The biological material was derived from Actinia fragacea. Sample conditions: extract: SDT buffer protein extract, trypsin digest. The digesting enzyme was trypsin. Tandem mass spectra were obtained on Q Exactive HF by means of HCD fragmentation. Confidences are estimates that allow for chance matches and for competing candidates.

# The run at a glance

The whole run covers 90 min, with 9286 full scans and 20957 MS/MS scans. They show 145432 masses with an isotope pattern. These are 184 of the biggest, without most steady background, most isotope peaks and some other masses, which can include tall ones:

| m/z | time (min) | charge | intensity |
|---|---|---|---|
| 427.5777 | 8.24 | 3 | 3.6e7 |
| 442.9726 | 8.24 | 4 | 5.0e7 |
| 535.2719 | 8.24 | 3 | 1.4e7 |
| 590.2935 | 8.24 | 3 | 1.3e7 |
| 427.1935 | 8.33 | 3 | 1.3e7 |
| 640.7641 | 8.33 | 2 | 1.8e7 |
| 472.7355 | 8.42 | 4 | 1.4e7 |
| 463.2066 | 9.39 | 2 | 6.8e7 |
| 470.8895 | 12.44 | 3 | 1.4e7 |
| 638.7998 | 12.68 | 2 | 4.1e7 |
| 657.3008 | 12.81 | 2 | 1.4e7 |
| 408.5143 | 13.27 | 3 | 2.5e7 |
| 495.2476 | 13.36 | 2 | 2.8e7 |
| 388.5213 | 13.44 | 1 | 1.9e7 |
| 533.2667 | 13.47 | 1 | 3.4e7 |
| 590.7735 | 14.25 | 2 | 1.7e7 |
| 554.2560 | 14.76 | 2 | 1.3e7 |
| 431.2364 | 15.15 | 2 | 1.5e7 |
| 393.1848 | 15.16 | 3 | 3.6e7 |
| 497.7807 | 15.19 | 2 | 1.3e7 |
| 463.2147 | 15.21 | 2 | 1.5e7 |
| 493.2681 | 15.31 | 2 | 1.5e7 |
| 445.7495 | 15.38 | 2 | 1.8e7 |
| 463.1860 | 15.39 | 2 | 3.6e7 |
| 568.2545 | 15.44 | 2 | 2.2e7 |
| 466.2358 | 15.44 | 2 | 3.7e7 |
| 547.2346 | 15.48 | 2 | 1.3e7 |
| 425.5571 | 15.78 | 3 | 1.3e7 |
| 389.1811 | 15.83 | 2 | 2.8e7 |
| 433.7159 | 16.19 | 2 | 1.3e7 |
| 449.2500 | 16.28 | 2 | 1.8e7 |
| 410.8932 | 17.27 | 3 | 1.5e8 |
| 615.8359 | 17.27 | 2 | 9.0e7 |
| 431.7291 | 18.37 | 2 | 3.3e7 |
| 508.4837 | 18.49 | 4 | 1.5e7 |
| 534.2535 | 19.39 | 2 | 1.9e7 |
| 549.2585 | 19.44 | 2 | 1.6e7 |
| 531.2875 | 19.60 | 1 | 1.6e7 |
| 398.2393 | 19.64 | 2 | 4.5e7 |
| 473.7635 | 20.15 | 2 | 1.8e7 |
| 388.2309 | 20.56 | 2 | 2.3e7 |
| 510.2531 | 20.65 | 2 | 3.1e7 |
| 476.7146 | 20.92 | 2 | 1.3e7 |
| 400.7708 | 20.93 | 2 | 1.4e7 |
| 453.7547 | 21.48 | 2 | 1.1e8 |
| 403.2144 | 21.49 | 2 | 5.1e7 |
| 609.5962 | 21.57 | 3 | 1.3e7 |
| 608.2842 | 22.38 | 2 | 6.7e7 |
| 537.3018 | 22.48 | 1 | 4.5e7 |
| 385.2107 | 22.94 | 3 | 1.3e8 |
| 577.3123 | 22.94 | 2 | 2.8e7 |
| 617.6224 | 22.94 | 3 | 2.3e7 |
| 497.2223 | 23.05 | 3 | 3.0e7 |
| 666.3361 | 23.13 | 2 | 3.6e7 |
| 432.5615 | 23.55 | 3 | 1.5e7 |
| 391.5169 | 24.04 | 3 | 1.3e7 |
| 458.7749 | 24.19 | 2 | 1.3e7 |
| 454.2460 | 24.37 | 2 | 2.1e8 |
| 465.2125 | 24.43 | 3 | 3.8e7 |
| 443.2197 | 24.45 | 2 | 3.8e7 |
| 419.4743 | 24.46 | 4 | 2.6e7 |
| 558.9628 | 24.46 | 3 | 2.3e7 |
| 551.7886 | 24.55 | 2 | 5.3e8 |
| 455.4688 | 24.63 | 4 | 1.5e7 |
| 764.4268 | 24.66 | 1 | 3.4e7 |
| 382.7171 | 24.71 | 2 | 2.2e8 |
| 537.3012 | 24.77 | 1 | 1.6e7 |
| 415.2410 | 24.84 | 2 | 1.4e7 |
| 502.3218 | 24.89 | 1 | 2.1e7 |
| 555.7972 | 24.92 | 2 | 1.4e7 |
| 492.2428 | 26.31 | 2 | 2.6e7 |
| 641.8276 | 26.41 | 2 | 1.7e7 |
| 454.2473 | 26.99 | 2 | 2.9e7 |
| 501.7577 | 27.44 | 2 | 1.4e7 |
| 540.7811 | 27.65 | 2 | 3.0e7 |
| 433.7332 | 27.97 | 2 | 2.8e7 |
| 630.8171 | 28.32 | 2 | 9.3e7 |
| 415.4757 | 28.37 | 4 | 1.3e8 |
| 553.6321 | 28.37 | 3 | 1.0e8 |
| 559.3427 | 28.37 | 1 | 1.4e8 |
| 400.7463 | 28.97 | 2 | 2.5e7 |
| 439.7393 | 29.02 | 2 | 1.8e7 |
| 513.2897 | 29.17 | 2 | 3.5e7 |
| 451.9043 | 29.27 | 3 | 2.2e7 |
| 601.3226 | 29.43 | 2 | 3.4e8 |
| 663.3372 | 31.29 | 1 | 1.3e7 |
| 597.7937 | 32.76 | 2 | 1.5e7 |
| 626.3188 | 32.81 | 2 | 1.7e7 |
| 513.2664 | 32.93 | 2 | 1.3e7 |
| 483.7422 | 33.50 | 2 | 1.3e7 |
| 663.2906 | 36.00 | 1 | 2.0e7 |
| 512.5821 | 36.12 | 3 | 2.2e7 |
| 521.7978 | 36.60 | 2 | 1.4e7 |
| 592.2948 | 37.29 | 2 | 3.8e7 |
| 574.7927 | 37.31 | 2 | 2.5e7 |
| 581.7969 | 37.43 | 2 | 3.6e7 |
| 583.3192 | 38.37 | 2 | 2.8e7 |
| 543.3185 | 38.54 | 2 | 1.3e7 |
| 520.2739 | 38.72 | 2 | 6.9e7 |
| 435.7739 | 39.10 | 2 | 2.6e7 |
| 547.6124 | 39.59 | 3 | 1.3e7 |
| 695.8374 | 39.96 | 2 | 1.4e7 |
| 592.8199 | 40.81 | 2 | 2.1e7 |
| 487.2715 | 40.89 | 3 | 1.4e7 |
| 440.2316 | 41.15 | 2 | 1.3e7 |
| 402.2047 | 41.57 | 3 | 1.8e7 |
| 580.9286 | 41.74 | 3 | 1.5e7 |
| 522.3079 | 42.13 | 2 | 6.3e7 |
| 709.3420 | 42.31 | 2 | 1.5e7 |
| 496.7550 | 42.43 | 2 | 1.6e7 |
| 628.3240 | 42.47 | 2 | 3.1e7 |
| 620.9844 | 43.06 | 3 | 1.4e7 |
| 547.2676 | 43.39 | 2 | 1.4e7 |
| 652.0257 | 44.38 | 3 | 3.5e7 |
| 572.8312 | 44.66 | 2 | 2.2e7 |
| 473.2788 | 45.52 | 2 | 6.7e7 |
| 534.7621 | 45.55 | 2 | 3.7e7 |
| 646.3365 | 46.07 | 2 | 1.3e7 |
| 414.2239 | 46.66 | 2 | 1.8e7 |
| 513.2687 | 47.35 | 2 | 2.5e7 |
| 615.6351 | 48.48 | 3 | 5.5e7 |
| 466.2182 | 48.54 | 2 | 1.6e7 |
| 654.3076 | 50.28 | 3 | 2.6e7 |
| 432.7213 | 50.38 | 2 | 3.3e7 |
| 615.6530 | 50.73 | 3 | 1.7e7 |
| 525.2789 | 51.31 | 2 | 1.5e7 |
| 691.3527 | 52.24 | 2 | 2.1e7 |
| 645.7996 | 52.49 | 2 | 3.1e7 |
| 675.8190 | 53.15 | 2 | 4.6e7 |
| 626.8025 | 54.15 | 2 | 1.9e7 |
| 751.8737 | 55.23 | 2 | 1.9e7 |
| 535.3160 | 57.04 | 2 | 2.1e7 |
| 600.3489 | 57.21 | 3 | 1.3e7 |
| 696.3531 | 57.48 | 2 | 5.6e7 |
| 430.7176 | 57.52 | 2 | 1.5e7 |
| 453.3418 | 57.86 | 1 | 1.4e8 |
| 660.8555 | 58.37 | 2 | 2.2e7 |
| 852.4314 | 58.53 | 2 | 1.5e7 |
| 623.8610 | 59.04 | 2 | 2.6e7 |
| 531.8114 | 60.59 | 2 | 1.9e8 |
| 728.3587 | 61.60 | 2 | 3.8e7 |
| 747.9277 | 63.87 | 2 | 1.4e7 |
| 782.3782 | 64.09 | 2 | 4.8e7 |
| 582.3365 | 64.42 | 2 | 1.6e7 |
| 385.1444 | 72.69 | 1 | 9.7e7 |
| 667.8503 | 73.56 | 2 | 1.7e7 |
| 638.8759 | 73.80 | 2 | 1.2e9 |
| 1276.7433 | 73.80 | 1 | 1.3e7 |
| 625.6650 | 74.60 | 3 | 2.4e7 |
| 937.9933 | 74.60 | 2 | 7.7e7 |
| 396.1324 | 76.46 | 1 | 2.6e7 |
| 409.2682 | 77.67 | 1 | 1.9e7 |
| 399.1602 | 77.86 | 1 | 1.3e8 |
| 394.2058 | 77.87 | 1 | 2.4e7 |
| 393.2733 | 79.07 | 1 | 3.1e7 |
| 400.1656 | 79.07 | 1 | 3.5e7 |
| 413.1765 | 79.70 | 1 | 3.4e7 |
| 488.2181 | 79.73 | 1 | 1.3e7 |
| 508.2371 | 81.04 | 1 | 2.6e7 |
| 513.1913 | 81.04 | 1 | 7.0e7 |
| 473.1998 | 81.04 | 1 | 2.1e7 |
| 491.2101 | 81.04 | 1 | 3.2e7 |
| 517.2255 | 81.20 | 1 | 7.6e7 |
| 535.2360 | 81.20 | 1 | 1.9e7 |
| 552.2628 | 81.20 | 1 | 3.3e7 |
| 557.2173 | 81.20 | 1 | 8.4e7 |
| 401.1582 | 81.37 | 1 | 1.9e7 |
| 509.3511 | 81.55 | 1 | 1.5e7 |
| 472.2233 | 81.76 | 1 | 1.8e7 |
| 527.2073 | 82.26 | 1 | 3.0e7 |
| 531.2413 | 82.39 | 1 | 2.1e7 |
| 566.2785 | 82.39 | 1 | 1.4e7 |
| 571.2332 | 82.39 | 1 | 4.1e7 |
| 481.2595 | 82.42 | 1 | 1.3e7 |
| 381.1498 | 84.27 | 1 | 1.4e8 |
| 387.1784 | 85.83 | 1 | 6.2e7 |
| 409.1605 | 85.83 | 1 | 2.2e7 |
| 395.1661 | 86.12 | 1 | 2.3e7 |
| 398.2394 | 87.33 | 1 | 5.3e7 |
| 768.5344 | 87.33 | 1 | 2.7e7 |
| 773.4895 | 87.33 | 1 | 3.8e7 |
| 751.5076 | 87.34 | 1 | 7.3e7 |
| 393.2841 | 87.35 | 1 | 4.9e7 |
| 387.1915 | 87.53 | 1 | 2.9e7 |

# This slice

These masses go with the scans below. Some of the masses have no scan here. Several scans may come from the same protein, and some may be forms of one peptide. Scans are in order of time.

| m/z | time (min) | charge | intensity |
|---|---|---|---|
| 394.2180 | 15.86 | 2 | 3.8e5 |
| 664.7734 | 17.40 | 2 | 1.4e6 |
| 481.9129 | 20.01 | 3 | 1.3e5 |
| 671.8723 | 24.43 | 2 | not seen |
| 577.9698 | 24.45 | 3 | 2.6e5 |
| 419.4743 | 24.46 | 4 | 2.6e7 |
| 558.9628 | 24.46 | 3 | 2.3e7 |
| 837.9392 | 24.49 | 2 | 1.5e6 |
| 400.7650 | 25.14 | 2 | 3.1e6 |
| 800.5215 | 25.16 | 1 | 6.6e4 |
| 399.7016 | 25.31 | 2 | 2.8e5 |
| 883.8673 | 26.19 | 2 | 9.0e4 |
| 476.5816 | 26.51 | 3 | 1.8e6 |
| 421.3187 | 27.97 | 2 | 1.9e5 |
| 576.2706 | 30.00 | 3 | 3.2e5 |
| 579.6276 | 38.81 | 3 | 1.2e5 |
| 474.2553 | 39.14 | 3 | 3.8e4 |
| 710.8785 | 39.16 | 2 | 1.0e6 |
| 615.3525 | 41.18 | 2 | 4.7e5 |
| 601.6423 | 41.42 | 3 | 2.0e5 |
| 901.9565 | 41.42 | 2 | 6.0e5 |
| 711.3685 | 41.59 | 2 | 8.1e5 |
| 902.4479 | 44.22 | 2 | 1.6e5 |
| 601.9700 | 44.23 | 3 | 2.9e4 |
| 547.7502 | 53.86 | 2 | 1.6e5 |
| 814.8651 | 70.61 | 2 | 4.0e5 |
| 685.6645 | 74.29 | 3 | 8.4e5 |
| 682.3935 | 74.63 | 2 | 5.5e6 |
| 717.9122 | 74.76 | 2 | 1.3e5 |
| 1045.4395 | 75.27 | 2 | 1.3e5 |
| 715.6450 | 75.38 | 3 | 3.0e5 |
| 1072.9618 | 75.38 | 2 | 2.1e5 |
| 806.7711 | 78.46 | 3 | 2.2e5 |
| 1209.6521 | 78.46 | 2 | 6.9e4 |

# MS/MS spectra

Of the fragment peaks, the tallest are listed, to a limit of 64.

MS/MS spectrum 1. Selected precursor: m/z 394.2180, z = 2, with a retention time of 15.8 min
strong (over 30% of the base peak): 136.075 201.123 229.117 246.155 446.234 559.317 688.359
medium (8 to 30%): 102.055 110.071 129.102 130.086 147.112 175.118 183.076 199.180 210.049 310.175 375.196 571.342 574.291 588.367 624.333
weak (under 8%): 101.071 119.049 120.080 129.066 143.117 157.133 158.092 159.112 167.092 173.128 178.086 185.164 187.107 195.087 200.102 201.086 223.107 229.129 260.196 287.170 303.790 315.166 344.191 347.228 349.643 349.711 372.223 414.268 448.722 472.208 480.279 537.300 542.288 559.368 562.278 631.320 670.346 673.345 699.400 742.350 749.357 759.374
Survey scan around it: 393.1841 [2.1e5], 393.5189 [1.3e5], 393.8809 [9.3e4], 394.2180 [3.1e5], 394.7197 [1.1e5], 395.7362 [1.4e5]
Proposed peptide: VELAEAR, probability 99%
Source protein: RNA-binding protein FUS-like isoform X1 (LOC116288841, A0A6P8H599, Actinia tenebrosa)
Peak labels: imm. E at 102.055 | y1-NH3 at 158.092 | y1 at 175.118 | internal AE-H2O at 183.076 | internal AE at 201.086 | a2 at 201.123 | b2 at 229.117 | y2-NH3 at 229.129 | y2 at 246.155 | y3 at 375.196 | y4 at 446.234 | y5 at 559.317 | y6-H2O at 670.346 | y6 at 688.359

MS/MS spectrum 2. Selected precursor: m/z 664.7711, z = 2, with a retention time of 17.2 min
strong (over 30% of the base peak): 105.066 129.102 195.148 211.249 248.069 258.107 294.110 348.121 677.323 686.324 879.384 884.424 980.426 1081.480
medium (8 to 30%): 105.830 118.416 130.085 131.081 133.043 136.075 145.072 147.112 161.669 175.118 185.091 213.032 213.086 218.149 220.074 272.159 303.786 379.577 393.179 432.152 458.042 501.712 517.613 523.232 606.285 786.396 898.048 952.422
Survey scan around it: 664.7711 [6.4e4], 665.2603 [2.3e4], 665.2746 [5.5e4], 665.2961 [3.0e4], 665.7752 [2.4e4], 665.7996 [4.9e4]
Proposed peptide: no confident match

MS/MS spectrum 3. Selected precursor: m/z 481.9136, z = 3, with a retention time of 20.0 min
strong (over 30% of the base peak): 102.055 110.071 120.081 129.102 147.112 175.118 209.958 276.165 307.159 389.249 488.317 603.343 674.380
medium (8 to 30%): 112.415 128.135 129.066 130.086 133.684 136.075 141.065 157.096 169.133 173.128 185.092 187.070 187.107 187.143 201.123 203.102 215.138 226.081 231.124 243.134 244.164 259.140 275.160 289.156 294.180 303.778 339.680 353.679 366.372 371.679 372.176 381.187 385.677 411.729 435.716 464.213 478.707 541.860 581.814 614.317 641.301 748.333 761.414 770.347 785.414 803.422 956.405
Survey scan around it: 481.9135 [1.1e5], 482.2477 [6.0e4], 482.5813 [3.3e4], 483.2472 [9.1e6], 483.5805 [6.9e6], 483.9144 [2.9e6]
Proposed peptide: KHDM(+15.99)LEADVITR, probability 99%
Source protein: Spectrin alpha chain, non-erythrocytic 1-like (LOC116308157, A0A6P8J9G7, Actinia tenebrosa)
Peak labels: imm. E at 102.055 | imm. H at 110.071 | y1 at 175.118 | internal AD at 187.070 | internal IT-CO at 187.143 | internal IT at 215.138 | internal LE at 243.134 | y2-NH3 at 259.140 | y2 at 276.165 | b3 at 381.187 | b6^2 at 385.677 | y3 at 389.249 | b8^2 at 478.707 | y4 at 488.317 | y5 at 603.343 | b5 at 641.301 | y6 at 674.380 | b6 at 770.347 | y7-H2O at 785.414 | y7 at 803.422 | b8 at 956.405

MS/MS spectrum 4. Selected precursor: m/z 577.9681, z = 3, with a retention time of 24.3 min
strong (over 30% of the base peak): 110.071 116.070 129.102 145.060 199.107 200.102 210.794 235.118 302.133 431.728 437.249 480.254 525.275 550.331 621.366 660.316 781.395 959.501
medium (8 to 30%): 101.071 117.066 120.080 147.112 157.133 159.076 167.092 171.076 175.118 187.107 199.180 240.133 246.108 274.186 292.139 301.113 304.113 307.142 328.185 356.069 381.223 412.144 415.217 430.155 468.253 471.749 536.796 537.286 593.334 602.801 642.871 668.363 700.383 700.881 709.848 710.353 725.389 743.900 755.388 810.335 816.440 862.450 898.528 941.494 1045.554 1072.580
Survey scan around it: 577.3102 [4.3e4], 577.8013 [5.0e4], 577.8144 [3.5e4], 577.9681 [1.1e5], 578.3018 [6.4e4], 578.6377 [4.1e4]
Proposed peptide: SGTSDVILPHTVPH(+57.02)SK, probability 35%; or none of these, probability 65%
Source protein: DELTA-actitoxin-Afr1c (A0A515MEN7, Actinia fragacea), if the peptide is right
Peak labels: imm. H at 110.071 | a2 at 117.066 | y1-H2O at 129.102 | b2 at 145.060 | y1 at 147.112 | internal GT at 159.076 | internal PH at 235.118 | b3 at 246.108 | internal PH(+57.02) at 292.139 | internal SDV at 302.133 | internal TSD at 304.113 | internal DVI at 328.185 | internal SDVI at 415.217 | b5-H2O at 430.155 | y7^2 at 431.728 | y8^2 at 480.254 | y4 at 525.275 | y9^2 at 536.796 | y10^2 at 593.334 | y11^2 at 642.871 | b7 at 660.316 | y12^2 at 700.383 | y12^2 M+1 at 700.881 | y6 at 725.389 | y13^2 at 743.900 | b8-H2O at 755.388 | y7 at 862.450 | y8-H2O at 941.494 | y8 at 959.501 | y9 at 1072.580

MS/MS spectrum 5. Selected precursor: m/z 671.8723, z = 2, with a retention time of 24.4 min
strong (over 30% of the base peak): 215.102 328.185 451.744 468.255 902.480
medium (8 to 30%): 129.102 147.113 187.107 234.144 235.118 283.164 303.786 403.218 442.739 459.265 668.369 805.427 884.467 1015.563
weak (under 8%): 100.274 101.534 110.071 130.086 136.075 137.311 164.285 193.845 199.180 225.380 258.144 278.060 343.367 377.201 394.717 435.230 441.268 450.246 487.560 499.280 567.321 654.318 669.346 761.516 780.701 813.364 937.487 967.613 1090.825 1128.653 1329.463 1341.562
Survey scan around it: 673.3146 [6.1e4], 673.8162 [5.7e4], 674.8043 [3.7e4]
Proposed peptide: DVILPHTVPHSK, probability 90%
Source protein: DELTA-actitoxin-Afr1c (A0A515MEN7, Actinia fragacea)
Peak labels: imm. H at 110.071 | y1-H2O at 129.102 | y1-NH3 at 130.086 | y1 at 147.113 | a2 at 187.107 | b2 at 215.102 | y2 at 234.144 | internal PH at 235.118 | b3 at 328.185 | y7^2 at 403.218 | internal PHTV at 435.230 | b4 at 441.268 | y8-H2O^2 at 442.739 | y4-H2O at 450.246 | y8^2 at 451.744 | y4 at 468.255 | y9-H2O^2 at 499.280 | y5 at 567.321 | y6 at 668.369 | internal PHTVPH at 669.346 | y7 at 805.427 | y8-H2O at 884.467 | y8 at 902.480 | y9 at 1015.563 | y10 at 1128.653

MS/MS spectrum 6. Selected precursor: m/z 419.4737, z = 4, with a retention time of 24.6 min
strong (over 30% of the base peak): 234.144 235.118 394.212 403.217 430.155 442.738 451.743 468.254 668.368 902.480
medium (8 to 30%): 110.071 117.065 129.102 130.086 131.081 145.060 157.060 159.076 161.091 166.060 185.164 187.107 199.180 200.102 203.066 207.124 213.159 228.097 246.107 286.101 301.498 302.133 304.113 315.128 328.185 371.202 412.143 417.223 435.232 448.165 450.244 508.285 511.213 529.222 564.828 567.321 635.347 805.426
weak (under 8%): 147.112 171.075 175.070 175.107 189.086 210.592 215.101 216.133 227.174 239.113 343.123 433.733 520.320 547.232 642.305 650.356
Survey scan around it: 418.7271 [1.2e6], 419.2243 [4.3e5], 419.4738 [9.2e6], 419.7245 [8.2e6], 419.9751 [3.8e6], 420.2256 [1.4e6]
Relative to scan 5, this peptide measures about 332.14 Da heavier. Recurring here: scan 5's y2, y4, y5, y6, y7, y7^2, y8 and y8^2. Shifted by that mass: scan 5's b2 to 547.232 (b6 here).
Proposed peptide: SGTSDVILPHTVPHSK, probability 99%
Source protein: DELTA-actitoxin-Afr1c (A0A515MEN7, Actinia fragacea)
Peak labels: imm. H at 110.071 | a2 at 117.065 | y1-H2O at 129.102 | y1-NH3 at 130.086 | internal GT-CO at 131.081 | b2 at 145.060 | y1 at 147.112 | internal GT at 159.076 | internal TS-CO at 161.091 | internal TS-H2O at 171.075 | internal SD-CO at 175.070 | internal VI-CO at 185.164 | internal DV-CO at 187.107 | internal TS at 189.086 | internal IL-CO at 199.180 | internal SD at 203.066 | internal PH-CO at 207.124 | internal VI at 213.159 | internal DV at 215.101 | y2-H2O at 216.133 | internal IL at 227.174 | b3-H2O at 228.097 | y2 at 234.144 | internal PH at 235.118 | internal HT at 239.113 | b3 at 246.107 | internal TSD-H2O at 286.101 | y8^3 at 301.498 | internal SDV at 302.133 | internal TSD at 304.113 | b4-H2O at 315.128 | internal DVI at 328.185 | y3 at 371.202 | y7-H2O^2 at 394.212 | y7^2 at 403.217 | b5-H2O at 430.155 | internal PHTV at 435.232 | y8-H2O^2 at 442.738 | b5 at 448.165 | y4-H2O at 450.244 | y8^2 at 451.743 | y4 at 468.254 | y9^2 at 508.285 | b6-H2O at 529.222 | b6 at 547.232 | y10^2 at 564.828 | y5 at 567.321 | b7-H2O at 642.305 | y6-H2O at 650.356 | y6 at 668.368 | y7 at 805.426 | y8 at 902.480

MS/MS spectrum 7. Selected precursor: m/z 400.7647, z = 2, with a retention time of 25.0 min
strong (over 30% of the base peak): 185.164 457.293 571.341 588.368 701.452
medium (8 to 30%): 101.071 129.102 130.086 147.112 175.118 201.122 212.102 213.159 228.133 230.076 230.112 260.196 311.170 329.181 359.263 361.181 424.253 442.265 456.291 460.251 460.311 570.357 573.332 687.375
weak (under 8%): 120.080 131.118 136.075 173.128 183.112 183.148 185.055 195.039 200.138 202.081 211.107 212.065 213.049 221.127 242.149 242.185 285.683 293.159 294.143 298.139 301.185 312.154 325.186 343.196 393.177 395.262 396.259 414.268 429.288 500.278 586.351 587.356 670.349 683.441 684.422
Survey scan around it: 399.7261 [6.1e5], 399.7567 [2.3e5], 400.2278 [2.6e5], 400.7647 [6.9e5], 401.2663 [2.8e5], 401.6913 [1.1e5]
Proposed peptide: VLQTVLK, probability 99%
Source protein: DELTA-actitoxin-Afr1c (A0A515MEN7, Actinia fragacea)
Peak labels: imm. Q at 101.071 | y1-H2O at 129.102 | y1-NH3 at 130.086 | y1 at 147.112 | internal TV-CO at 173.128 | internal TV-H2O at 183.112 | a2 at 185.164 | internal TV at 201.122 | internal QT-H2O at 212.102 | b2 at 213.159 | internal QT at 230.112 | internal LQ at 242.149 | y2-H2O at 242.185 | y2 at 260.196 | y5-H2O^2 at 285.683 | internal QTV-H2O at 311.170 | internal LQT-H2O at 325.186 | internal QTV at 329.181 | internal LQT at 343.196 | y3 at 359.263 | a4 at 414.268 | b4-H2O at 424.253 | b4 at 442.265 | y4 at 460.311 | y5-H2O at 570.357 | y5-NH3 at 571.341 | y5 at 588.368 | y6-H2O at 683.441 | y6-NH3 at 684.422 | y6 at 701.452

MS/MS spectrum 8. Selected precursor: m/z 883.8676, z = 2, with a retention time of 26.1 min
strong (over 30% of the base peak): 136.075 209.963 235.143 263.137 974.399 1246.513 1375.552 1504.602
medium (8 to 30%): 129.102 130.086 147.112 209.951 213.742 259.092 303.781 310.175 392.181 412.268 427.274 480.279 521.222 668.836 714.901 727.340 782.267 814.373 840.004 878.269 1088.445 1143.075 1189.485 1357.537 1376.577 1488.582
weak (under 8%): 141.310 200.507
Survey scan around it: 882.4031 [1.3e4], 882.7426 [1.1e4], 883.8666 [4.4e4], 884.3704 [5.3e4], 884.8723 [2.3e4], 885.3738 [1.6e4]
Proposed peptide: YVEEGTNC(+57.02)SSC(+57.02)GIYK, probability 99%
Source protein: Uncharacterized protein LOC116307463 (LOC116307463, A0A6P8J9S9, Actinia tenebrosa)
Peak labels: y1-H2O at 129.102 | y1-NH3 at 130.086 | imm. Y at 136.075 | y1 at 147.112 | a2 at 235.143 | internal EE at 259.092 | b2 at 263.137 | y2 at 310.175 | b3 at 392.181 | y4 at 480.279 | b4 at 521.222 | y6 at 727.340 | y7 at 814.373 | y8 at 974.399 | y9 at 1088.445 | y10 at 1189.485 | y11 at 1246.513 | y12-H2O at 1357.537 | y12 at 1375.552 | y13 at 1504.602

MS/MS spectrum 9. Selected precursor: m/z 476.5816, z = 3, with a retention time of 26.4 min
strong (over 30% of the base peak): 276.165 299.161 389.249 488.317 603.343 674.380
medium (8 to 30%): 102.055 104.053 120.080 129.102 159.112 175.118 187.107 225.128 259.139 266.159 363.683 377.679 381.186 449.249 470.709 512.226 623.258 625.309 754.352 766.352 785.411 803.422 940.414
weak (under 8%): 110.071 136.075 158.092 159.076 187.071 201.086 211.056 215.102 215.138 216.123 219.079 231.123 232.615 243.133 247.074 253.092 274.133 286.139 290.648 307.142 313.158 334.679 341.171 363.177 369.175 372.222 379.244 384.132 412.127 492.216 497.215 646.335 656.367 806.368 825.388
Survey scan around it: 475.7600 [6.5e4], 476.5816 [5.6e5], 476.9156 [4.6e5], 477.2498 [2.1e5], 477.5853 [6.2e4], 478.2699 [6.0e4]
Compared with scan 3, the neutral mass is about 16.00 Da lighter. Shared peaks include that scan's b3, y1, y2, y3, y4, y5, y6 and y7. Moved by the same mass, divided by the ion's charge: that scan's b5 to 625.309, b6 to 754.352, b6^2 to 377.679, b8 to 940.414, b8^2 to 470.709.
Proposed peptide: KHDMLEADVITR, probability 99%
Source protein: Spectrin alpha chain, non-erythrocytic 1-like (LOC116308157, A0A6P8J9G7, Actinia tenebrosa)
Peak labels: imm. E at 102.055 | imm. M at 104.053 | imm. H at 110.071 | y1-NH3 at 158.092 | internal AD-CO at 159.076 | y1 at 175.118 | internal AD at 187.071 | internal DV-CO at 187.107 | internal EA at 201.086 | internal DV at 215.102 | internal IT at 215.138 | internal DM-CO at 219.079 | internal LE at 243.133 | internal DM at 247.074 | internal HD at 253.092 | y2-NH3 at 259.139 | b2 at 266.159 | y2 at 276.165 | internal ADV at 286.139 | b5^2 at 313.158 | b3-H2O at 363.177 | y3-NH3 at 372.222 | b6^2 at 377.679 | b3 at 381.186 | internal HDM at 384.132 | y3 at 389.249 | b8^2 at 470.709 | y4 at 488.317 | internal HDML at 497.215 | b4 at 512.226 | y5 at 603.343 | b5 at 625.309 | y6-H2O at 656.367 | y6 at 674.380 | b6 at 754.352 | y7-H2O at 785.411 | y7 at 803.422 | b7 at 825.388 | b8 at 940.414

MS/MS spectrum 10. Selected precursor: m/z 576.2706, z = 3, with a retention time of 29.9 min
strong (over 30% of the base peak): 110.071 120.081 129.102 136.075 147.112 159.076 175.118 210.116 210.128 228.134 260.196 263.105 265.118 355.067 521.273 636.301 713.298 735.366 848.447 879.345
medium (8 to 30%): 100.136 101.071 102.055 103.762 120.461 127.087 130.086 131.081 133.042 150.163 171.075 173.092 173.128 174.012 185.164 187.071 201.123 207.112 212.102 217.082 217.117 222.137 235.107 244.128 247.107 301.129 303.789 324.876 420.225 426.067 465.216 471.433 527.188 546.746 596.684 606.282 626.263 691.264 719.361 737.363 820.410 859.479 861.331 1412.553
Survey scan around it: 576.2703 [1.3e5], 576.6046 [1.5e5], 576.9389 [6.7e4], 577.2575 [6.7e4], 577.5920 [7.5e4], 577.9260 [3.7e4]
Proposed peptide: TGEKDC(+57.02)TSLVDTC(+57.02)LK, probability 99%
Source protein: CD59 glycoprotein-like (LOC116291007, A0A6P8HMV9, Actinia tenebrosa)
Peak labels: imm. E at 102.055 | y1-H2O at 129.102 | y1-NH3 at 130.086 | a2 at 131.081 | imm. C(cam) at 133.042 | y1 at 147.112 | b2 at 159.076 | y2 at 260.196 | y3 at 420.225 | y4 at 521.273 | y5 at 636.301 | b6 at 691.264 | y6 at 735.366 | y7 at 848.447 | b8-H2O at 861.331 | b8 at 879.345

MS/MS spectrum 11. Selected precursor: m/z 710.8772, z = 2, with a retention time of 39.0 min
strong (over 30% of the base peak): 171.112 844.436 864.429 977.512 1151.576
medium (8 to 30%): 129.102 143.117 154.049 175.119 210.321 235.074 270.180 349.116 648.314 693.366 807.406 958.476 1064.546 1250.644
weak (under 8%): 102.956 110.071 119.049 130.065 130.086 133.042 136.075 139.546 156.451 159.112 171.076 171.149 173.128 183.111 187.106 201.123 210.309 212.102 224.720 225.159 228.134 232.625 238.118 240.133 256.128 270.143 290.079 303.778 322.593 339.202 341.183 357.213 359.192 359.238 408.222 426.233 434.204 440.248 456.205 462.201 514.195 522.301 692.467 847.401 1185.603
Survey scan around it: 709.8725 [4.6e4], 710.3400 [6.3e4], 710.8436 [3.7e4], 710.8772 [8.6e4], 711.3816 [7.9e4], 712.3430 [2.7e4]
Proposed peptide: AVVSSLGNGNYAIR, probability 99%
Source protein: Filamin-A-like (LOC116305872, A0A6P8IWE9, Actinia tenebrosa)
Peak labels: imm. Y at 136.075 | a2 at 143.117 | internal VS-CO at 159.112 | b2 at 171.112 | internal SL-CO at 173.128 | y1 at 175.119 | internal SL-H2O at 183.111 | internal VS at 187.106 | internal SL at 201.123 | b3 at 270.180 | b4-H2O at 339.202 | b4 at 357.213 | y3 at 359.238 | b5-H2O at 426.233 | y4 at 522.301 | y6 at 693.366 | y7 at 807.406 | y8-NH3 at 847.401 | y8 at 864.429 | y9 at 977.512 | y10 at 1064.546 | y11 at 1151.576 | y12 at 1250.644

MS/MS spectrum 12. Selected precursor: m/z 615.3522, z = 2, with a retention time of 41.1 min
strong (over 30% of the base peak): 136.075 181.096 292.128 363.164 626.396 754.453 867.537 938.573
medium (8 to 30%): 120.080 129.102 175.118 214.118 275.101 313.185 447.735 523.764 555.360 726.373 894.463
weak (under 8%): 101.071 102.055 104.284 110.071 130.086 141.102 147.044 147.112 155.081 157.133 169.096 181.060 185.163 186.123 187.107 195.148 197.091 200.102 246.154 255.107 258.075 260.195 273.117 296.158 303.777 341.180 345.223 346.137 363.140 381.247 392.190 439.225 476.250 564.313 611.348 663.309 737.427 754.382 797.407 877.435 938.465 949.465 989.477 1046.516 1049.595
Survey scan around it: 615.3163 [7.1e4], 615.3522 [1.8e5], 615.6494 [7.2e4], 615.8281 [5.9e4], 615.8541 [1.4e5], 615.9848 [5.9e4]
Proposed peptide: YQALQAPLVAR, probability 99%
Source protein: Spectrin alpha chain, non-erythrocytic 1-like (LOC116308157, A0A6P8J9G7, Actinia tenebrosa)
Peak labels: imm. Q at 101.071 | imm. Y at 136.075 | internal AP-CO at 141.102 | internal AP at 169.096 | y1 at 175.118 | internal QA at 200.102 | y2 at 246.154 | b2-NH3 at 275.101 | b2 at 292.128 | internal QAL at 313.185 | y3 at 345.223 | b3-NH3 at 346.137 | b3 at 363.164 | internal APLV at 381.247 | b4 at 476.250 | y5 at 555.360 | y6 at 626.396 | y7-NH3 at 737.427 | b7-H2O at 754.382 | y7 at 754.453 | y8 at 867.537 | y9 at 938.573

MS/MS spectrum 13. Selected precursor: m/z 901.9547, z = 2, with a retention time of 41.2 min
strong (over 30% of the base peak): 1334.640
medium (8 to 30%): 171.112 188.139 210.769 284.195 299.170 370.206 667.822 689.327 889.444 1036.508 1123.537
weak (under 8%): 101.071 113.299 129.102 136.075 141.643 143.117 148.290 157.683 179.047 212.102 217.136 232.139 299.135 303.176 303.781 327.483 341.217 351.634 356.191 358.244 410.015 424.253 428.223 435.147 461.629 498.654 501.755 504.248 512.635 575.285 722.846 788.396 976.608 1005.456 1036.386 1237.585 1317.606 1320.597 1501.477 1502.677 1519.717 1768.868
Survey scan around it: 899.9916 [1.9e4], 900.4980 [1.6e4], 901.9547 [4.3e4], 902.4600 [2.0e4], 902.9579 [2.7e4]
Proposed peptide: AVLGQPNSFTVNASNAGR, probability 99%
Source protein: Filamin-A-like (LOC116305872, A0A6P8IWE9, Actinia tenebrosa)
Peak labels: imm. Q at 101.071 | a2 at 143.117 | b2 at 171.112 | internal PN at 212.102 | y2 at 232.139 | b3 at 284.195 | internal PNS at 299.135 | internal LGQ at 299.170 | y3 at 303.176 | b4 at 341.217 | y5 at 504.248 | y6 at 575.285 | y13^2 at 667.822 | y7 at 689.327 | y14-H2O^2 at 722.846 | y8 at 788.396 | y9 at 889.444 | y10 at 1036.508 | y11 at 1123.537 | y12 at 1237.585 | y13-NH3 at 1317.606 | y13 at 1334.640 | y15-NH3 at 1502.677 | y15 at 1519.717

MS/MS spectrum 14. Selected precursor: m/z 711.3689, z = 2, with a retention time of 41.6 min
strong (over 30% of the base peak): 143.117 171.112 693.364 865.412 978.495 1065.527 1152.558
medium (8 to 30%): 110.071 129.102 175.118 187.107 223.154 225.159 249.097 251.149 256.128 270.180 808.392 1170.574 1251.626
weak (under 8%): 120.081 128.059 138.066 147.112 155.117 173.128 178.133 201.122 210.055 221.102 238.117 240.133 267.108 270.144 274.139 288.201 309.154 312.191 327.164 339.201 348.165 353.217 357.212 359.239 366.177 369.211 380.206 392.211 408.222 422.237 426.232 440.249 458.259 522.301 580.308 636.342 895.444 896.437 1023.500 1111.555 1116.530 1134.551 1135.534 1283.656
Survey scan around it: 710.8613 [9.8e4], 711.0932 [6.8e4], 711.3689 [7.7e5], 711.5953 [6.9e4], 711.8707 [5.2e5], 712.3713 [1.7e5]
Compared with scan 11, this peptide measures about 0.98 Da heavier. Recurring here: scan 11's b2, b3, b4, y1, y3, y4 and y6. Moved by the same mass: scan 11's y7 to 808.392, y8 to 865.412, y9 to 978.495, y10 to 1065.527, y11 to 1152.558.
Proposed peptide: AVVSSLGN(+0.98)GNYAIR, probability 99%
Source protein: Filamin-A-like (LOC116305872, A0A6P8IWE9, Actinia tenebrosa)
Peak labels: a2 at 143.117 | b2 at 171.112 | internal SL-CO at 173.128 | y1 at 175.118 | internal VS at 187.107 | internal SL at 201.122 | internal VSS-H2O at 256.128 | b3 at 270.180 | internal VSS at 274.139 | y2 at 288.201 | b4-H2O at 339.201 | b4 at 357.212 | y3 at 359.239 | b5-H2O at 426.232 | y4 at 522.301 | y5 at 636.342 | y6 at 693.364 | y7 at 808.392 | y8 at 865.412 | y9 at 978.495 | y10 at 1065.527 | b12-H2O at 1116.530 | y11-NH3 at 1135.534 | y11 at 1152.558 | y12 at 1251.626

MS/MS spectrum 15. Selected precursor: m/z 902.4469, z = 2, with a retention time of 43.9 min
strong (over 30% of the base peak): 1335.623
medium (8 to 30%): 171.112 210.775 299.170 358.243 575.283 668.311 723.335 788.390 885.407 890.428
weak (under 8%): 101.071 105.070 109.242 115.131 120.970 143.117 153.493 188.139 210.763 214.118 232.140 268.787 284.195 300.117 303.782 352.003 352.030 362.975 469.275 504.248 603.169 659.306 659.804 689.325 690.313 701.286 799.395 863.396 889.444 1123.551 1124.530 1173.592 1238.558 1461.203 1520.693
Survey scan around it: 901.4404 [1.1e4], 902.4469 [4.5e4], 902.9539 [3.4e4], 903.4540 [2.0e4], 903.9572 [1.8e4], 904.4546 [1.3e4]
Compared with scan 13, this peptide measures about 0.98 Da heavier. Recurring here: that scan's b3, y2, y5, y6, y7, y8, y9 and y11. Shifted by that mass, divided by the ion's charge: scan 13's y12 to 1238.558, y13 to 1335.623, y13^2 to 668.311, y15 to 1520.693.
Proposed peptide: AVLGQPN(+0.98)SFTVNASNAGR, probability 85%; or AVLGQPNSFTVN(+0.98)ASNAGR, probability 10%
Positional isomers that this scan does not fully resolve.
Source protein: Filamin-A-like (LOC116305872, A0A6P8IWE9, Actinia tenebrosa)
Peak labels under the best match: imm. Q at 101.071 | a2 at 143.117 | b2 at 171.112 | internal VN at 214.118 | y2 at 232.140 | b3 at 284.195 | internal LGQ at 299.170 | internal PN(+0.98)S at 300.117 | b5 at 469.275 | y5 at 504.248 | y6 at 575.283 | y13-H2O^2 at 659.306 | y13-NH3^2 at 659.804 | y13^2 at 668.311 | y7 at 689.325 | y14-H2O^2 at 723.335 | y8 at 788.390 | y9 at 889.444 | y11 at 1123.551 | y12 at 1238.558 | y13 at 1335.623 | y15 at 1520.693

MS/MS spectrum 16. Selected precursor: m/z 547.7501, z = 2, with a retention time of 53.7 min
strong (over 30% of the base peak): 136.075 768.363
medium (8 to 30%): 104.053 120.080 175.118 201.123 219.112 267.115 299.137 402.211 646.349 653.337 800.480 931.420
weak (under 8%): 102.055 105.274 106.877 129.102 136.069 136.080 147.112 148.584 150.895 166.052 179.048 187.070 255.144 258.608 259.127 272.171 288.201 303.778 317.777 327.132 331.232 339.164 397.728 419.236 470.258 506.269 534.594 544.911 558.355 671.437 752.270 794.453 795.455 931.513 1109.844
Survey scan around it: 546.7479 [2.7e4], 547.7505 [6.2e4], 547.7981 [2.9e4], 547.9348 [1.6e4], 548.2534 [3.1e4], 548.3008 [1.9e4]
Proposed peptide: YYDFSPFR, probability 98%
Source protein: DELTA-actitoxin-Afr1c (A0A515MEN7, Actinia fragacea)
Peak labels: imm. F at 120.080 | imm. Y at 136.075 | y1 at 175.118 | a2 at 299.137 | b2 at 327.132 | y3-NH3 at 402.211 | y3 at 419.236 | y4 at 506.269 | y5 at 653.337 | y6 at 768.363 | y7 at 931.420

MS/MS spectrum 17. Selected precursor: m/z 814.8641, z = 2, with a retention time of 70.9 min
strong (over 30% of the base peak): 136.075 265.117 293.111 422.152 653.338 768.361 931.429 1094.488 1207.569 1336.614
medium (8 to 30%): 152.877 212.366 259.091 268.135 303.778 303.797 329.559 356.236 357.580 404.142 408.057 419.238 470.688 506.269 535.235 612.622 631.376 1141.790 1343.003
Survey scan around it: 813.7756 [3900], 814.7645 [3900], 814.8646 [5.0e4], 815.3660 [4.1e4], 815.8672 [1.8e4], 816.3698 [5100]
Compared with scan 16, the neutral mass is about 534.23 Da heavier. The peaks in common include that scan's y3, y4, y5, y6 and y7.
Proposed peptide: YEELYYDFSPFR, probability 99%
Source protein: DELTA-actitoxin-Afr1c (A0A515MEN7, Actinia fragacea)
Peak labels: imm. Y at 136.075 | internal EE at 259.091 | a2 at 265.117 | b2 at 293.111 | b3-H2O at 404.142 | y3 at 419.238 | b3 at 422.152 | y4 at 506.269 | b4 at 535.235 | y5 at 653.338 | y6 at 768.361 | y7 at 931.429 | y8 at 1094.488 | y9 at 1207.569 | y10 at 1336.614

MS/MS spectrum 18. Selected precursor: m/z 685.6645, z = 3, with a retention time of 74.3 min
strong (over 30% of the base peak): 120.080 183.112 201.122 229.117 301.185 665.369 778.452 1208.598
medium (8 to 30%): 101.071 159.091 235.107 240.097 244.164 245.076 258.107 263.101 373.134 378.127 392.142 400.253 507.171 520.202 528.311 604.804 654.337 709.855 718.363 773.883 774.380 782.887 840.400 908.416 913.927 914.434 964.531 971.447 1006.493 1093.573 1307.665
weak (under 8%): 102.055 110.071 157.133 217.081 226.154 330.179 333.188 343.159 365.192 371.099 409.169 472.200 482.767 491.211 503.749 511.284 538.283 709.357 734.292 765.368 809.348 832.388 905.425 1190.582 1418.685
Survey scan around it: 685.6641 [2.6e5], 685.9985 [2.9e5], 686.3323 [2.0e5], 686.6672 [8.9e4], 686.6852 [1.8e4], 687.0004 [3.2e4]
Proposed peptide: LDFDEQVDEWLHQVGPK, probability 99%
Source protein: Hsc70-interacting protein-like isoform X1 (LOC116288312, A0A6P8H644, Actinia tenebrosa)
Peak labels: imm. Q at 101.071 | imm. E at 102.055 | imm. H at 110.071 | imm. F at 120.080 | imm. W at 159.091 | a2 at 201.122 | internal DE-CO at 217.081 | y2-H2O at 226.154 | b2 at 229.117 | internal DF-CO at 235.107 | internal EQ-H2O at 240.097 | y2 at 244.164 | internal DE at 245.076 | internal EQ at 258.107 | internal DF at 263.101 | y3 at 301.185 | y6^2 at 333.188 | internal QVD at 343.159 | internal HQV at 365.192 | internal DEQ at 373.134 | internal DFD at 378.127 | internal FDE at 392.142 | y4 at 400.253 | internal DEQV at 472.200 | y8^2 at 482.767 | b4 at 491.211 | internal DFDE at 507.171 | y5-NH3 at 511.284 | internal FDEQ at 520.202 | y5 at 528.311 | y9-H2O^2 at 538.283 | y10^2 at 604.804 | y11^2 at 654.337 | y6 at 665.369 | y12-H2O^2 at 709.357 | y12-NH3^2 at 709.855 | y12^2 at 718.363 | y13-H2O^2 at 773.883 | y13-NH3^2 at 774.380 | y7 at 778.452 | y13^2 at 782.887 | y14^2 at 840.400 | y15-NH3^2 at 905.425 | y15^2 at 913.927 | y8 at 964.531 | y16^2 at 971.447 | y9 at 1093.573 | y10-H2O at 1190.582 | y10 at 1208.598 | y11 at 1307.665 | y12-NH3 at 1418.685

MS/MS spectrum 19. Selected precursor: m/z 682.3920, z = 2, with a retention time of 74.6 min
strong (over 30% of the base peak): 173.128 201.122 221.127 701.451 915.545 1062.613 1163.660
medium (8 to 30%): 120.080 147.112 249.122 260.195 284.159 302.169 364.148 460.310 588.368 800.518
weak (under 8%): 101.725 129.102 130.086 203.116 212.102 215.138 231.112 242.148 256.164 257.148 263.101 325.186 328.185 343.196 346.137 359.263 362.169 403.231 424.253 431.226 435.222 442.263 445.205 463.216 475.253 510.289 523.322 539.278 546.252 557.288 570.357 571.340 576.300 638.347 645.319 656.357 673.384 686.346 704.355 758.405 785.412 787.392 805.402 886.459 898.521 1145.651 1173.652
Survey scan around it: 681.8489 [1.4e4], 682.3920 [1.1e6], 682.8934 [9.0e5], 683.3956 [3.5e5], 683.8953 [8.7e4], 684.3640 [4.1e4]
Relative to scan 7, the neutral mass is about 563.25 Da heavier. Recurring here: scan 7's y1, y2, y3, y4, y5 and y6.
Proposed peptide: SLTFDVLQTVLK, probability 99%
Source protein: DELTA-actitoxin-Afr1c (A0A515MEN7, Actinia fragacea)
Peak labels: imm. F at 120.080 | y1-H2O at 129.102 | y1-NH3 at 130.086 | y1 at 147.112 | a2 at 173.128 | b2 at 201.122 | internal LT at 215.138 | internal TF-CO at 221.127 | internal TF-H2O at 231.112 | internal LQ at 242.148 | internal TF at 249.122 | y2 at 260.195 | internal FD at 263.101 | b3-H2O at 284.159 | b3 at 302.169 | internal LQT-H2O at 325.186 | internal DVL at 328.185 | internal LQT at 343.196 | internal TFD-H2O at 346.137 | y3 at 359.263 | internal FDV at 362.169 | internal TFD at 364.148 | b4-H2O at 431.226 | internal VLQT at 442.263 | y4 at 460.310 | internal TFDV at 463.216 | internal FDVL at 475.253 | b5-H2O at 546.252 | y5-H2O at 570.357 | y5-NH3 at 571.340 | y5 at 588.368 | b6-H2O at 645.319 | precursor-H2O^2 at 673.384 | y6 at 701.451 | b7-H2O at 758.405 | y7 at 800.518 | b8-H2O at 886.459 | y8-NH3 at 898.521 | y8 at 915.545 | y9 at 1062.613 | y10-H2O at 1145.651 | y10 at 1163.660

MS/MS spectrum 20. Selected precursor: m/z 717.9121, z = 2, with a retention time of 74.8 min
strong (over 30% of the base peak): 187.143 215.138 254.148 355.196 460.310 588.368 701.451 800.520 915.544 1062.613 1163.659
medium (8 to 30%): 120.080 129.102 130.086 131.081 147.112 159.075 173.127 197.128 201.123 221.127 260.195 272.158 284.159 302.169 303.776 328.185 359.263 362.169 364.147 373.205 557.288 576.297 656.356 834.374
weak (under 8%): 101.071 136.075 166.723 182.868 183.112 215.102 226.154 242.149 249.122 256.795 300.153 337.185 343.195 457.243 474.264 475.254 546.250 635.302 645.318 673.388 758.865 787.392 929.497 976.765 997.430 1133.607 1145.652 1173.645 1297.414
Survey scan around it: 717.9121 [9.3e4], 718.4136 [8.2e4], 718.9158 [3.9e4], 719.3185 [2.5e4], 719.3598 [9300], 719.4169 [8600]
Against scan 19, this peptide measures about 71.04 Da heavier. Recurring here: scan 19's y3, y4, y5, y6, y7, y8, y9 and y10. Moved by the same mass: that scan's b2 to 272.158 (b3 here), b3 to 373.205 (b4 here).
Proposed peptide: ASLTFDVLQTVLK, probability 99%
Source protein: DELTA-actitoxin-Afr1c (A0A515MEN7, Actinia fragacea)
Peak labels: imm. Q at 101.071 | imm. F at 120.080 | y1-H2O at 129.102 | y1-NH3 at 130.086 | a2 at 131.081 | y1 at 147.112 | b2 at 159.075 | internal SL-CO at 173.127 | internal SL-H2O at 183.112 | internal LT-CO at 187.143 | internal LT-H2O at 197.128 | internal SL at 201.123 | internal DV at 215.102 | internal LT at 215.138 | internal TF-CO at 221.127 | internal LQ at 242.149 | internal TF at 249.122 | b3-H2O at 254.148 | y2 at 260.195 | b3 at 272.158 | internal SLT-H2O at 284.159 | internal SLT at 302.169 | internal DVL at 328.185 | internal LQT at 343.195 | b4-H2O at 355.196 | y3 at 359.263 | internal FDV at 362.169 | internal TFD at 364.147 | b4 at 373.205 | y4 at 460.310 | internal FDVL at 475.254 | y5 at 588.368 | b6 at 635.302 | y12-H2O^2 at 673.388 | y6 at 701.451 | y7 at 800.520 | y8 at 915.544 | y9 at 1062.613 | y10-H2O at 1145.652 | y10 at 1163.659

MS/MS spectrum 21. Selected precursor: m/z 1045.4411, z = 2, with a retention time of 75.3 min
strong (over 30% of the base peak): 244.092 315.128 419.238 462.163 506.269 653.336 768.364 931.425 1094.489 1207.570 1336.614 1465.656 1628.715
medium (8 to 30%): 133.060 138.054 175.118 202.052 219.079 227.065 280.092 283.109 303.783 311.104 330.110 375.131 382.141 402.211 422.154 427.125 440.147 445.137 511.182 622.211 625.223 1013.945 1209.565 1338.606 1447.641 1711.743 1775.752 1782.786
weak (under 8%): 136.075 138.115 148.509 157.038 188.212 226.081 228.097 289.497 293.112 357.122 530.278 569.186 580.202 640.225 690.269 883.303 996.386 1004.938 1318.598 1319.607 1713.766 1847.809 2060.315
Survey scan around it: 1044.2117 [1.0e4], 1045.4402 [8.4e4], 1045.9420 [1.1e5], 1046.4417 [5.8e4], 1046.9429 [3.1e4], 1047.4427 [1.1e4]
Against scan 17, the neutral mass is about 461.15 Da heavier. The peaks in common include that scan's y3, y4, y5, y6, y7, y8, y9 and y10. Moved by the same mass: that scan's b3 to 883.303 (b7 here), b4 to 996.386 (b8 here).
Proposed peptide: DQAM(+15.99)YEELYYDFSPFR, probability 99%
Source protein: DELTA-actitoxin-Afr1c (A0A515MEN7, Actinia fragacea)
Peak labels: imm. Y at 136.075 | y1 at 175.118 | internal AM(+15.99) at 219.079 | b2-H2O at 226.081 | b2-NH3 at 227.065 | b2 at 244.092 | internal M(+15.99)Y-CO at 283.109 | internal YE at 293.112 | internal M(+15.99)Y at 311.104 | b3 at 315.128 | internal AM(+15.99)Y at 382.141 | y3-NH3 at 402.211 | y3 at 419.238 | internal YEE at 422.154 | internal M(+15.99)YE at 440.147 | b4-NH3 at 445.137 | b4 at 462.163 | y4 at 506.269 | internal AM(+15.99)YE at 511.182 | internal M(+15.99)YEE at 569.186 | b5 at 625.223 | y5 at 653.336 | b6-CH4SO at 690.269 | y6 at 768.364 | b7 at 883.303 | y7 at 931.425 | b8 at 996.386 | y8 at 1094.489 | y9 at 1207.570 | y10-H2O at 1318.598 | y10-H2O M+1 at 1319.607 | y10 at 1336.614 | y11-H2O at 1447.641 | y11 at 1465.656 | y12 at 1628.715 | y13-CH4SO at 1711.743 | y13 at 1775.752 | y14-CH4SO at 1782.786

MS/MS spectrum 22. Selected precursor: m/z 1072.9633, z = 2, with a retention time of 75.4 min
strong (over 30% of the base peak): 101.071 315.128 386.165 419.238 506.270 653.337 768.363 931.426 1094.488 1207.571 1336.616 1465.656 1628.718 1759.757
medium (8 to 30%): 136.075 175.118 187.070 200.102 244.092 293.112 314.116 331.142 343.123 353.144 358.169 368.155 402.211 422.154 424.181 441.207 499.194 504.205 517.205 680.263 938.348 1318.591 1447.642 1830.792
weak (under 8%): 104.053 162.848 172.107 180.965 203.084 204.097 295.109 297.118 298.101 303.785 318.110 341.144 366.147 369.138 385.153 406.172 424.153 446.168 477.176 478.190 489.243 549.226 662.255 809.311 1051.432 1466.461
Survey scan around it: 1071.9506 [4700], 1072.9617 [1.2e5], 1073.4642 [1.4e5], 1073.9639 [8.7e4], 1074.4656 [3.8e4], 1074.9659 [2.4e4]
Against scan 17, this peptide measures about 516.20 Da heavier. The peaks in common include that scan's y3, y4, y5, y6, y7, y8, y9 and y10. Shifted by that mass: scan 17's b2 to 809.311 (b7 here), b3 to 938.348 (b8 here), b4 to 1051.432 (b9 here).
Proposed peptide: ADQAMYEELYYDFSPFR, probability 99%
Source protein: DELTA-actitoxin-Afr1c (A0A515MEN7, Actinia fragacea)
Peak labels: imm. Q at 101.071 | imm. M at 104.053 | imm. Y at 136.075 | internal QA-CO at 172.107 | y1 at 175.118 | b2 at 187.070 | internal QA at 200.102 | internal AM at 203.084 | internal DQ at 244.092 | internal YE at 293.112 | internal MY at 295.109 | b3-H2O at 297.118 | b3-NH3 at 298.101 | b3 at 315.128 | internal QAM at 331.142 | a4 at 358.169 | internal AMY at 366.147 | b4-H2O at 368.155 | b4-NH3 at 369.138 | b4 at 386.165 | y3-NH3 at 402.211 | y3 at 419.238 | internal YEE at 422.154 | internal MYE at 424.153 | internal DQAM at 446.168 | y4-NH3 at 489.243 | b5-H2O at 499.194 | y4 at 506.270 | b5 at 517.205 | y5 at 653.337 | b6-H2O at 662.255 | b6 at 680.263 | y6 at 768.363 | b7 at 809.311 | y7 at 931.426 | b8 at 938.348 | b9 at 1051.432 | y8 at 1094.488 | y9 at 1207.571 | y10-H2O at 1318.591 | y10 at 1336.616 | y11-H2O at 1447.642 | y11 at 1465.656 | y12 at 1628.718 | y13 at 1759.757 | y14 at 1830.792

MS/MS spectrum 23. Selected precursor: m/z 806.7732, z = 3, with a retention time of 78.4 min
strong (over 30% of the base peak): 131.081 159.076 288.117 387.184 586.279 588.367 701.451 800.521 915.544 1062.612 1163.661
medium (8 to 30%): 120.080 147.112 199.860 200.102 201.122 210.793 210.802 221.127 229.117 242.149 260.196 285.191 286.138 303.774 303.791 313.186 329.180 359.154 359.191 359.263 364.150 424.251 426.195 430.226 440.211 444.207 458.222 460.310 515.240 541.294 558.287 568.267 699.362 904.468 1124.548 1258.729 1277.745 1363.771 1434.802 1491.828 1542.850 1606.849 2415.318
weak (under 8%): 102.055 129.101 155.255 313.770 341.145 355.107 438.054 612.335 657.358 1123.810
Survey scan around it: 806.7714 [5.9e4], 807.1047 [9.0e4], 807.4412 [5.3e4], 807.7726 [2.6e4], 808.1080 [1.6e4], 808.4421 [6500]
Against scan 20, the neutral mass is about 983.49 Da heavier. Recurring here: that scan's y3, y4, y5, y6, y7, y8, y9 and y10.
Proposed peptide: SAEVAGAIIDGASLTFDVLQTVLK, probability 99%
Source protein: DELTA-actitoxin-Afr1c (A0A515MEN7, Actinia fragacea)
Peak labels: imm. E at 102.055 | imm. F at 120.080 | y1-H2O at 129.101 | a2 at 131.081 | y1 at 147.112 | b2 at 159.076 | internal AGA at 200.102 | internal SL at 201.122 | internal EV at 229.117 | internal LQ at 242.149 | y2 at 260.196 | internal IDG at 286.138 | b3 at 288.117 | internal AGAI at 313.186 | internal QTV at 329.180 | a4 at 359.191 | y3 at 359.263 | internal TFD at 364.150 | b4 at 387.184 | a5 at 430.226 | b5-H2O at 440.211 | b5 at 458.222 | y4 at 460.310 | b6 at 515.240 | a7 at 558.287 | b7-H2O at 568.267 | b7 at 586.279 | y5 at 588.367 | b8 at 699.362 | y6 at 701.451 | y7 at 800.521 | y8 at 915.544 | y9 at 1062.612 | b13-H2O at 1124.548 | y10 at 1163.661 | y11-H2O at 1258.729 | y12 at 1363.771 | y13 at 1434.802 | y14 at 1491.828 | y15 at 1606.849

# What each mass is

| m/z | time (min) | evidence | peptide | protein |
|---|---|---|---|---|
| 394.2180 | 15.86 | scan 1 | VELAEAR | RNA-binding protein FUS-like isoform X1 (A0A6P8H599) |
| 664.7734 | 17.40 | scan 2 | unknown | - |
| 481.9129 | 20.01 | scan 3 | KHDM(+15.99)LEADVITR | Spectrin alpha chain, non-erythrocytic 1-like (A0A6P8J9G7) |
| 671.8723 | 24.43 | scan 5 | DVILPHTVPHSK | DELTA-actitoxin-Afr1c (A0A515MEN7) |
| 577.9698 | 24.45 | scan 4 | SGTSDVILPHTVPH(+57.02)SK (only a guess) | DELTA-actitoxin-Afr1c (A0A515MEN7), if the peptide is right |
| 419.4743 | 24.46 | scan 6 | SGTSDVILPHTVPHSK | DELTA-actitoxin-Afr1c (A0A515MEN7) |
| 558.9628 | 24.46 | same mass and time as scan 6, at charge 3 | SGTSDVILPHTVPHSK | DELTA-actitoxin-Afr1c (A0A515MEN7) |
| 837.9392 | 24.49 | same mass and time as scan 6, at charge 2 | SGTSDVILPHTVPHSK | DELTA-actitoxin-Afr1c (A0A515MEN7) |
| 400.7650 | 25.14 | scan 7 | VLQTVLK | DELTA-actitoxin-Afr1c (A0A515MEN7) |
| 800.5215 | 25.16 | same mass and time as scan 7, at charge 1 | VLQTVLK | DELTA-actitoxin-Afr1c (A0A515MEN7) |
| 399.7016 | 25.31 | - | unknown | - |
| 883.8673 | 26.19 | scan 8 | YVEEGTNC(+57.02)SSC(+57.02)GIYK | Uncharacterized protein LOC116307463 (A0A6P8J9S9) |
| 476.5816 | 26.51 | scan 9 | KHDMLEADVITR | Spectrin alpha chain, non-erythrocytic 1-like (A0A6P8J9G7) |
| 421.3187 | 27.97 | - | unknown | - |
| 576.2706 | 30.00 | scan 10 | TGEKDC(+57.02)TSLVDTC(+57.02)LK | CD59 glycoprotein-like (A0A6P8HMV9) |
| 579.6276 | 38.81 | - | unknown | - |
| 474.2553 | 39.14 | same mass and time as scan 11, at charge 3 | AVVSSLGNGNYAIR | Filamin-A-like (A0A6P8IWE9) |
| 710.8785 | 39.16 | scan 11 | AVVSSLGNGNYAIR | Filamin-A-like (A0A6P8IWE9) |
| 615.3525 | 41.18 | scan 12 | YQALQAPLVAR | Spectrin alpha chain, non-erythrocytic 1-like (A0A6P8J9G7) |
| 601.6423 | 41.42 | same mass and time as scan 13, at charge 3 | AVLGQPNSFTVNASNAGR | Filamin-A-like (A0A6P8IWE9) |
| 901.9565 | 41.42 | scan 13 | AVLGQPNSFTVNASNAGR | Filamin-A-like (A0A6P8IWE9) |
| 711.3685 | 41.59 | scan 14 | AVVSSLGN(+0.98)GNYAIR | Filamin-A-like (A0A6P8IWE9) |
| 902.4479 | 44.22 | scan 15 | AVLGQPN(+0.98)SFTVNASNAGR (site uncertain) | Filamin-A-like (A0A6P8IWE9) |
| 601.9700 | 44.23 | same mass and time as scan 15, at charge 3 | AVLGQPN(+0.98)SFTVNASNAGR (site uncertain) | Filamin-A-like (A0A6P8IWE9) |
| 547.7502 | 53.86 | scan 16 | YYDFSPFR | DELTA-actitoxin-Afr1c (A0A515MEN7) |
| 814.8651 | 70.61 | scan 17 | YEELYYDFSPFR | DELTA-actitoxin-Afr1c (A0A515MEN7) |
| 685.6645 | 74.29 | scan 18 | LDFDEQVDEWLHQVGPK | Hsc70-interacting protein-like isoform X1 (A0A6P8H644) |
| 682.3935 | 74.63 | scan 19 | SLTFDVLQTVLK | DELTA-actitoxin-Afr1c (A0A515MEN7) |
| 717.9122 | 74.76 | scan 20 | ASLTFDVLQTVLK | DELTA-actitoxin-Afr1c (A0A515MEN7) |
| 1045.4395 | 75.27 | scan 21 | DQAM(+15.99)YEELYYDFSPFR | DELTA-actitoxin-Afr1c (A0A515MEN7) |
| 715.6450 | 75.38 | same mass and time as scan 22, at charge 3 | ADQAMYEELYYDFSPFR | DELTA-actitoxin-Afr1c (A0A515MEN7) |
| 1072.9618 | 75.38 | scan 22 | ADQAMYEELYYDFSPFR | DELTA-actitoxin-Afr1c (A0A515MEN7) |
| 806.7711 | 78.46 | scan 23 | SAEVAGAIIDGASLTFDVLQTVLK | DELTA-actitoxin-Afr1c (A0A515MEN7) |
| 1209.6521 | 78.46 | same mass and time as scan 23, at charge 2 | SAEVAGAIIDGASLTFDVLQTVLK | DELTA-actitoxin-Afr1c (A0A515MEN7) |

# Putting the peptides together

- Scans 3, 9 and 12: 2 peptides of Spectrin alpha chain, non-erythrocytic 1-like (LOC116308157, A0A6P8J9G7, Actinia tenebrosa). These scans cover residues 722-733 and 769-779 of its 2414 residues.
- Scans 5, 6, 7, 16, 17, 19, 20, 21, 22 and 23: 10 peptides of DELTA-actitoxin-Afr1c (A0A515MEN7, Actinia fragacea). These scans cover residues 1-24, 54-69 and 128-144 of its 179 residues. Scan 4 may belong here too.
- Scans 11, 13, 14 and 15: 2 peptides of Filamin-A-like (LOC116305872, A0A6P8IWE9, Actinia tenebrosa). These scans cover residues 2683-2696 and 2847-2864 of its 2923 residues.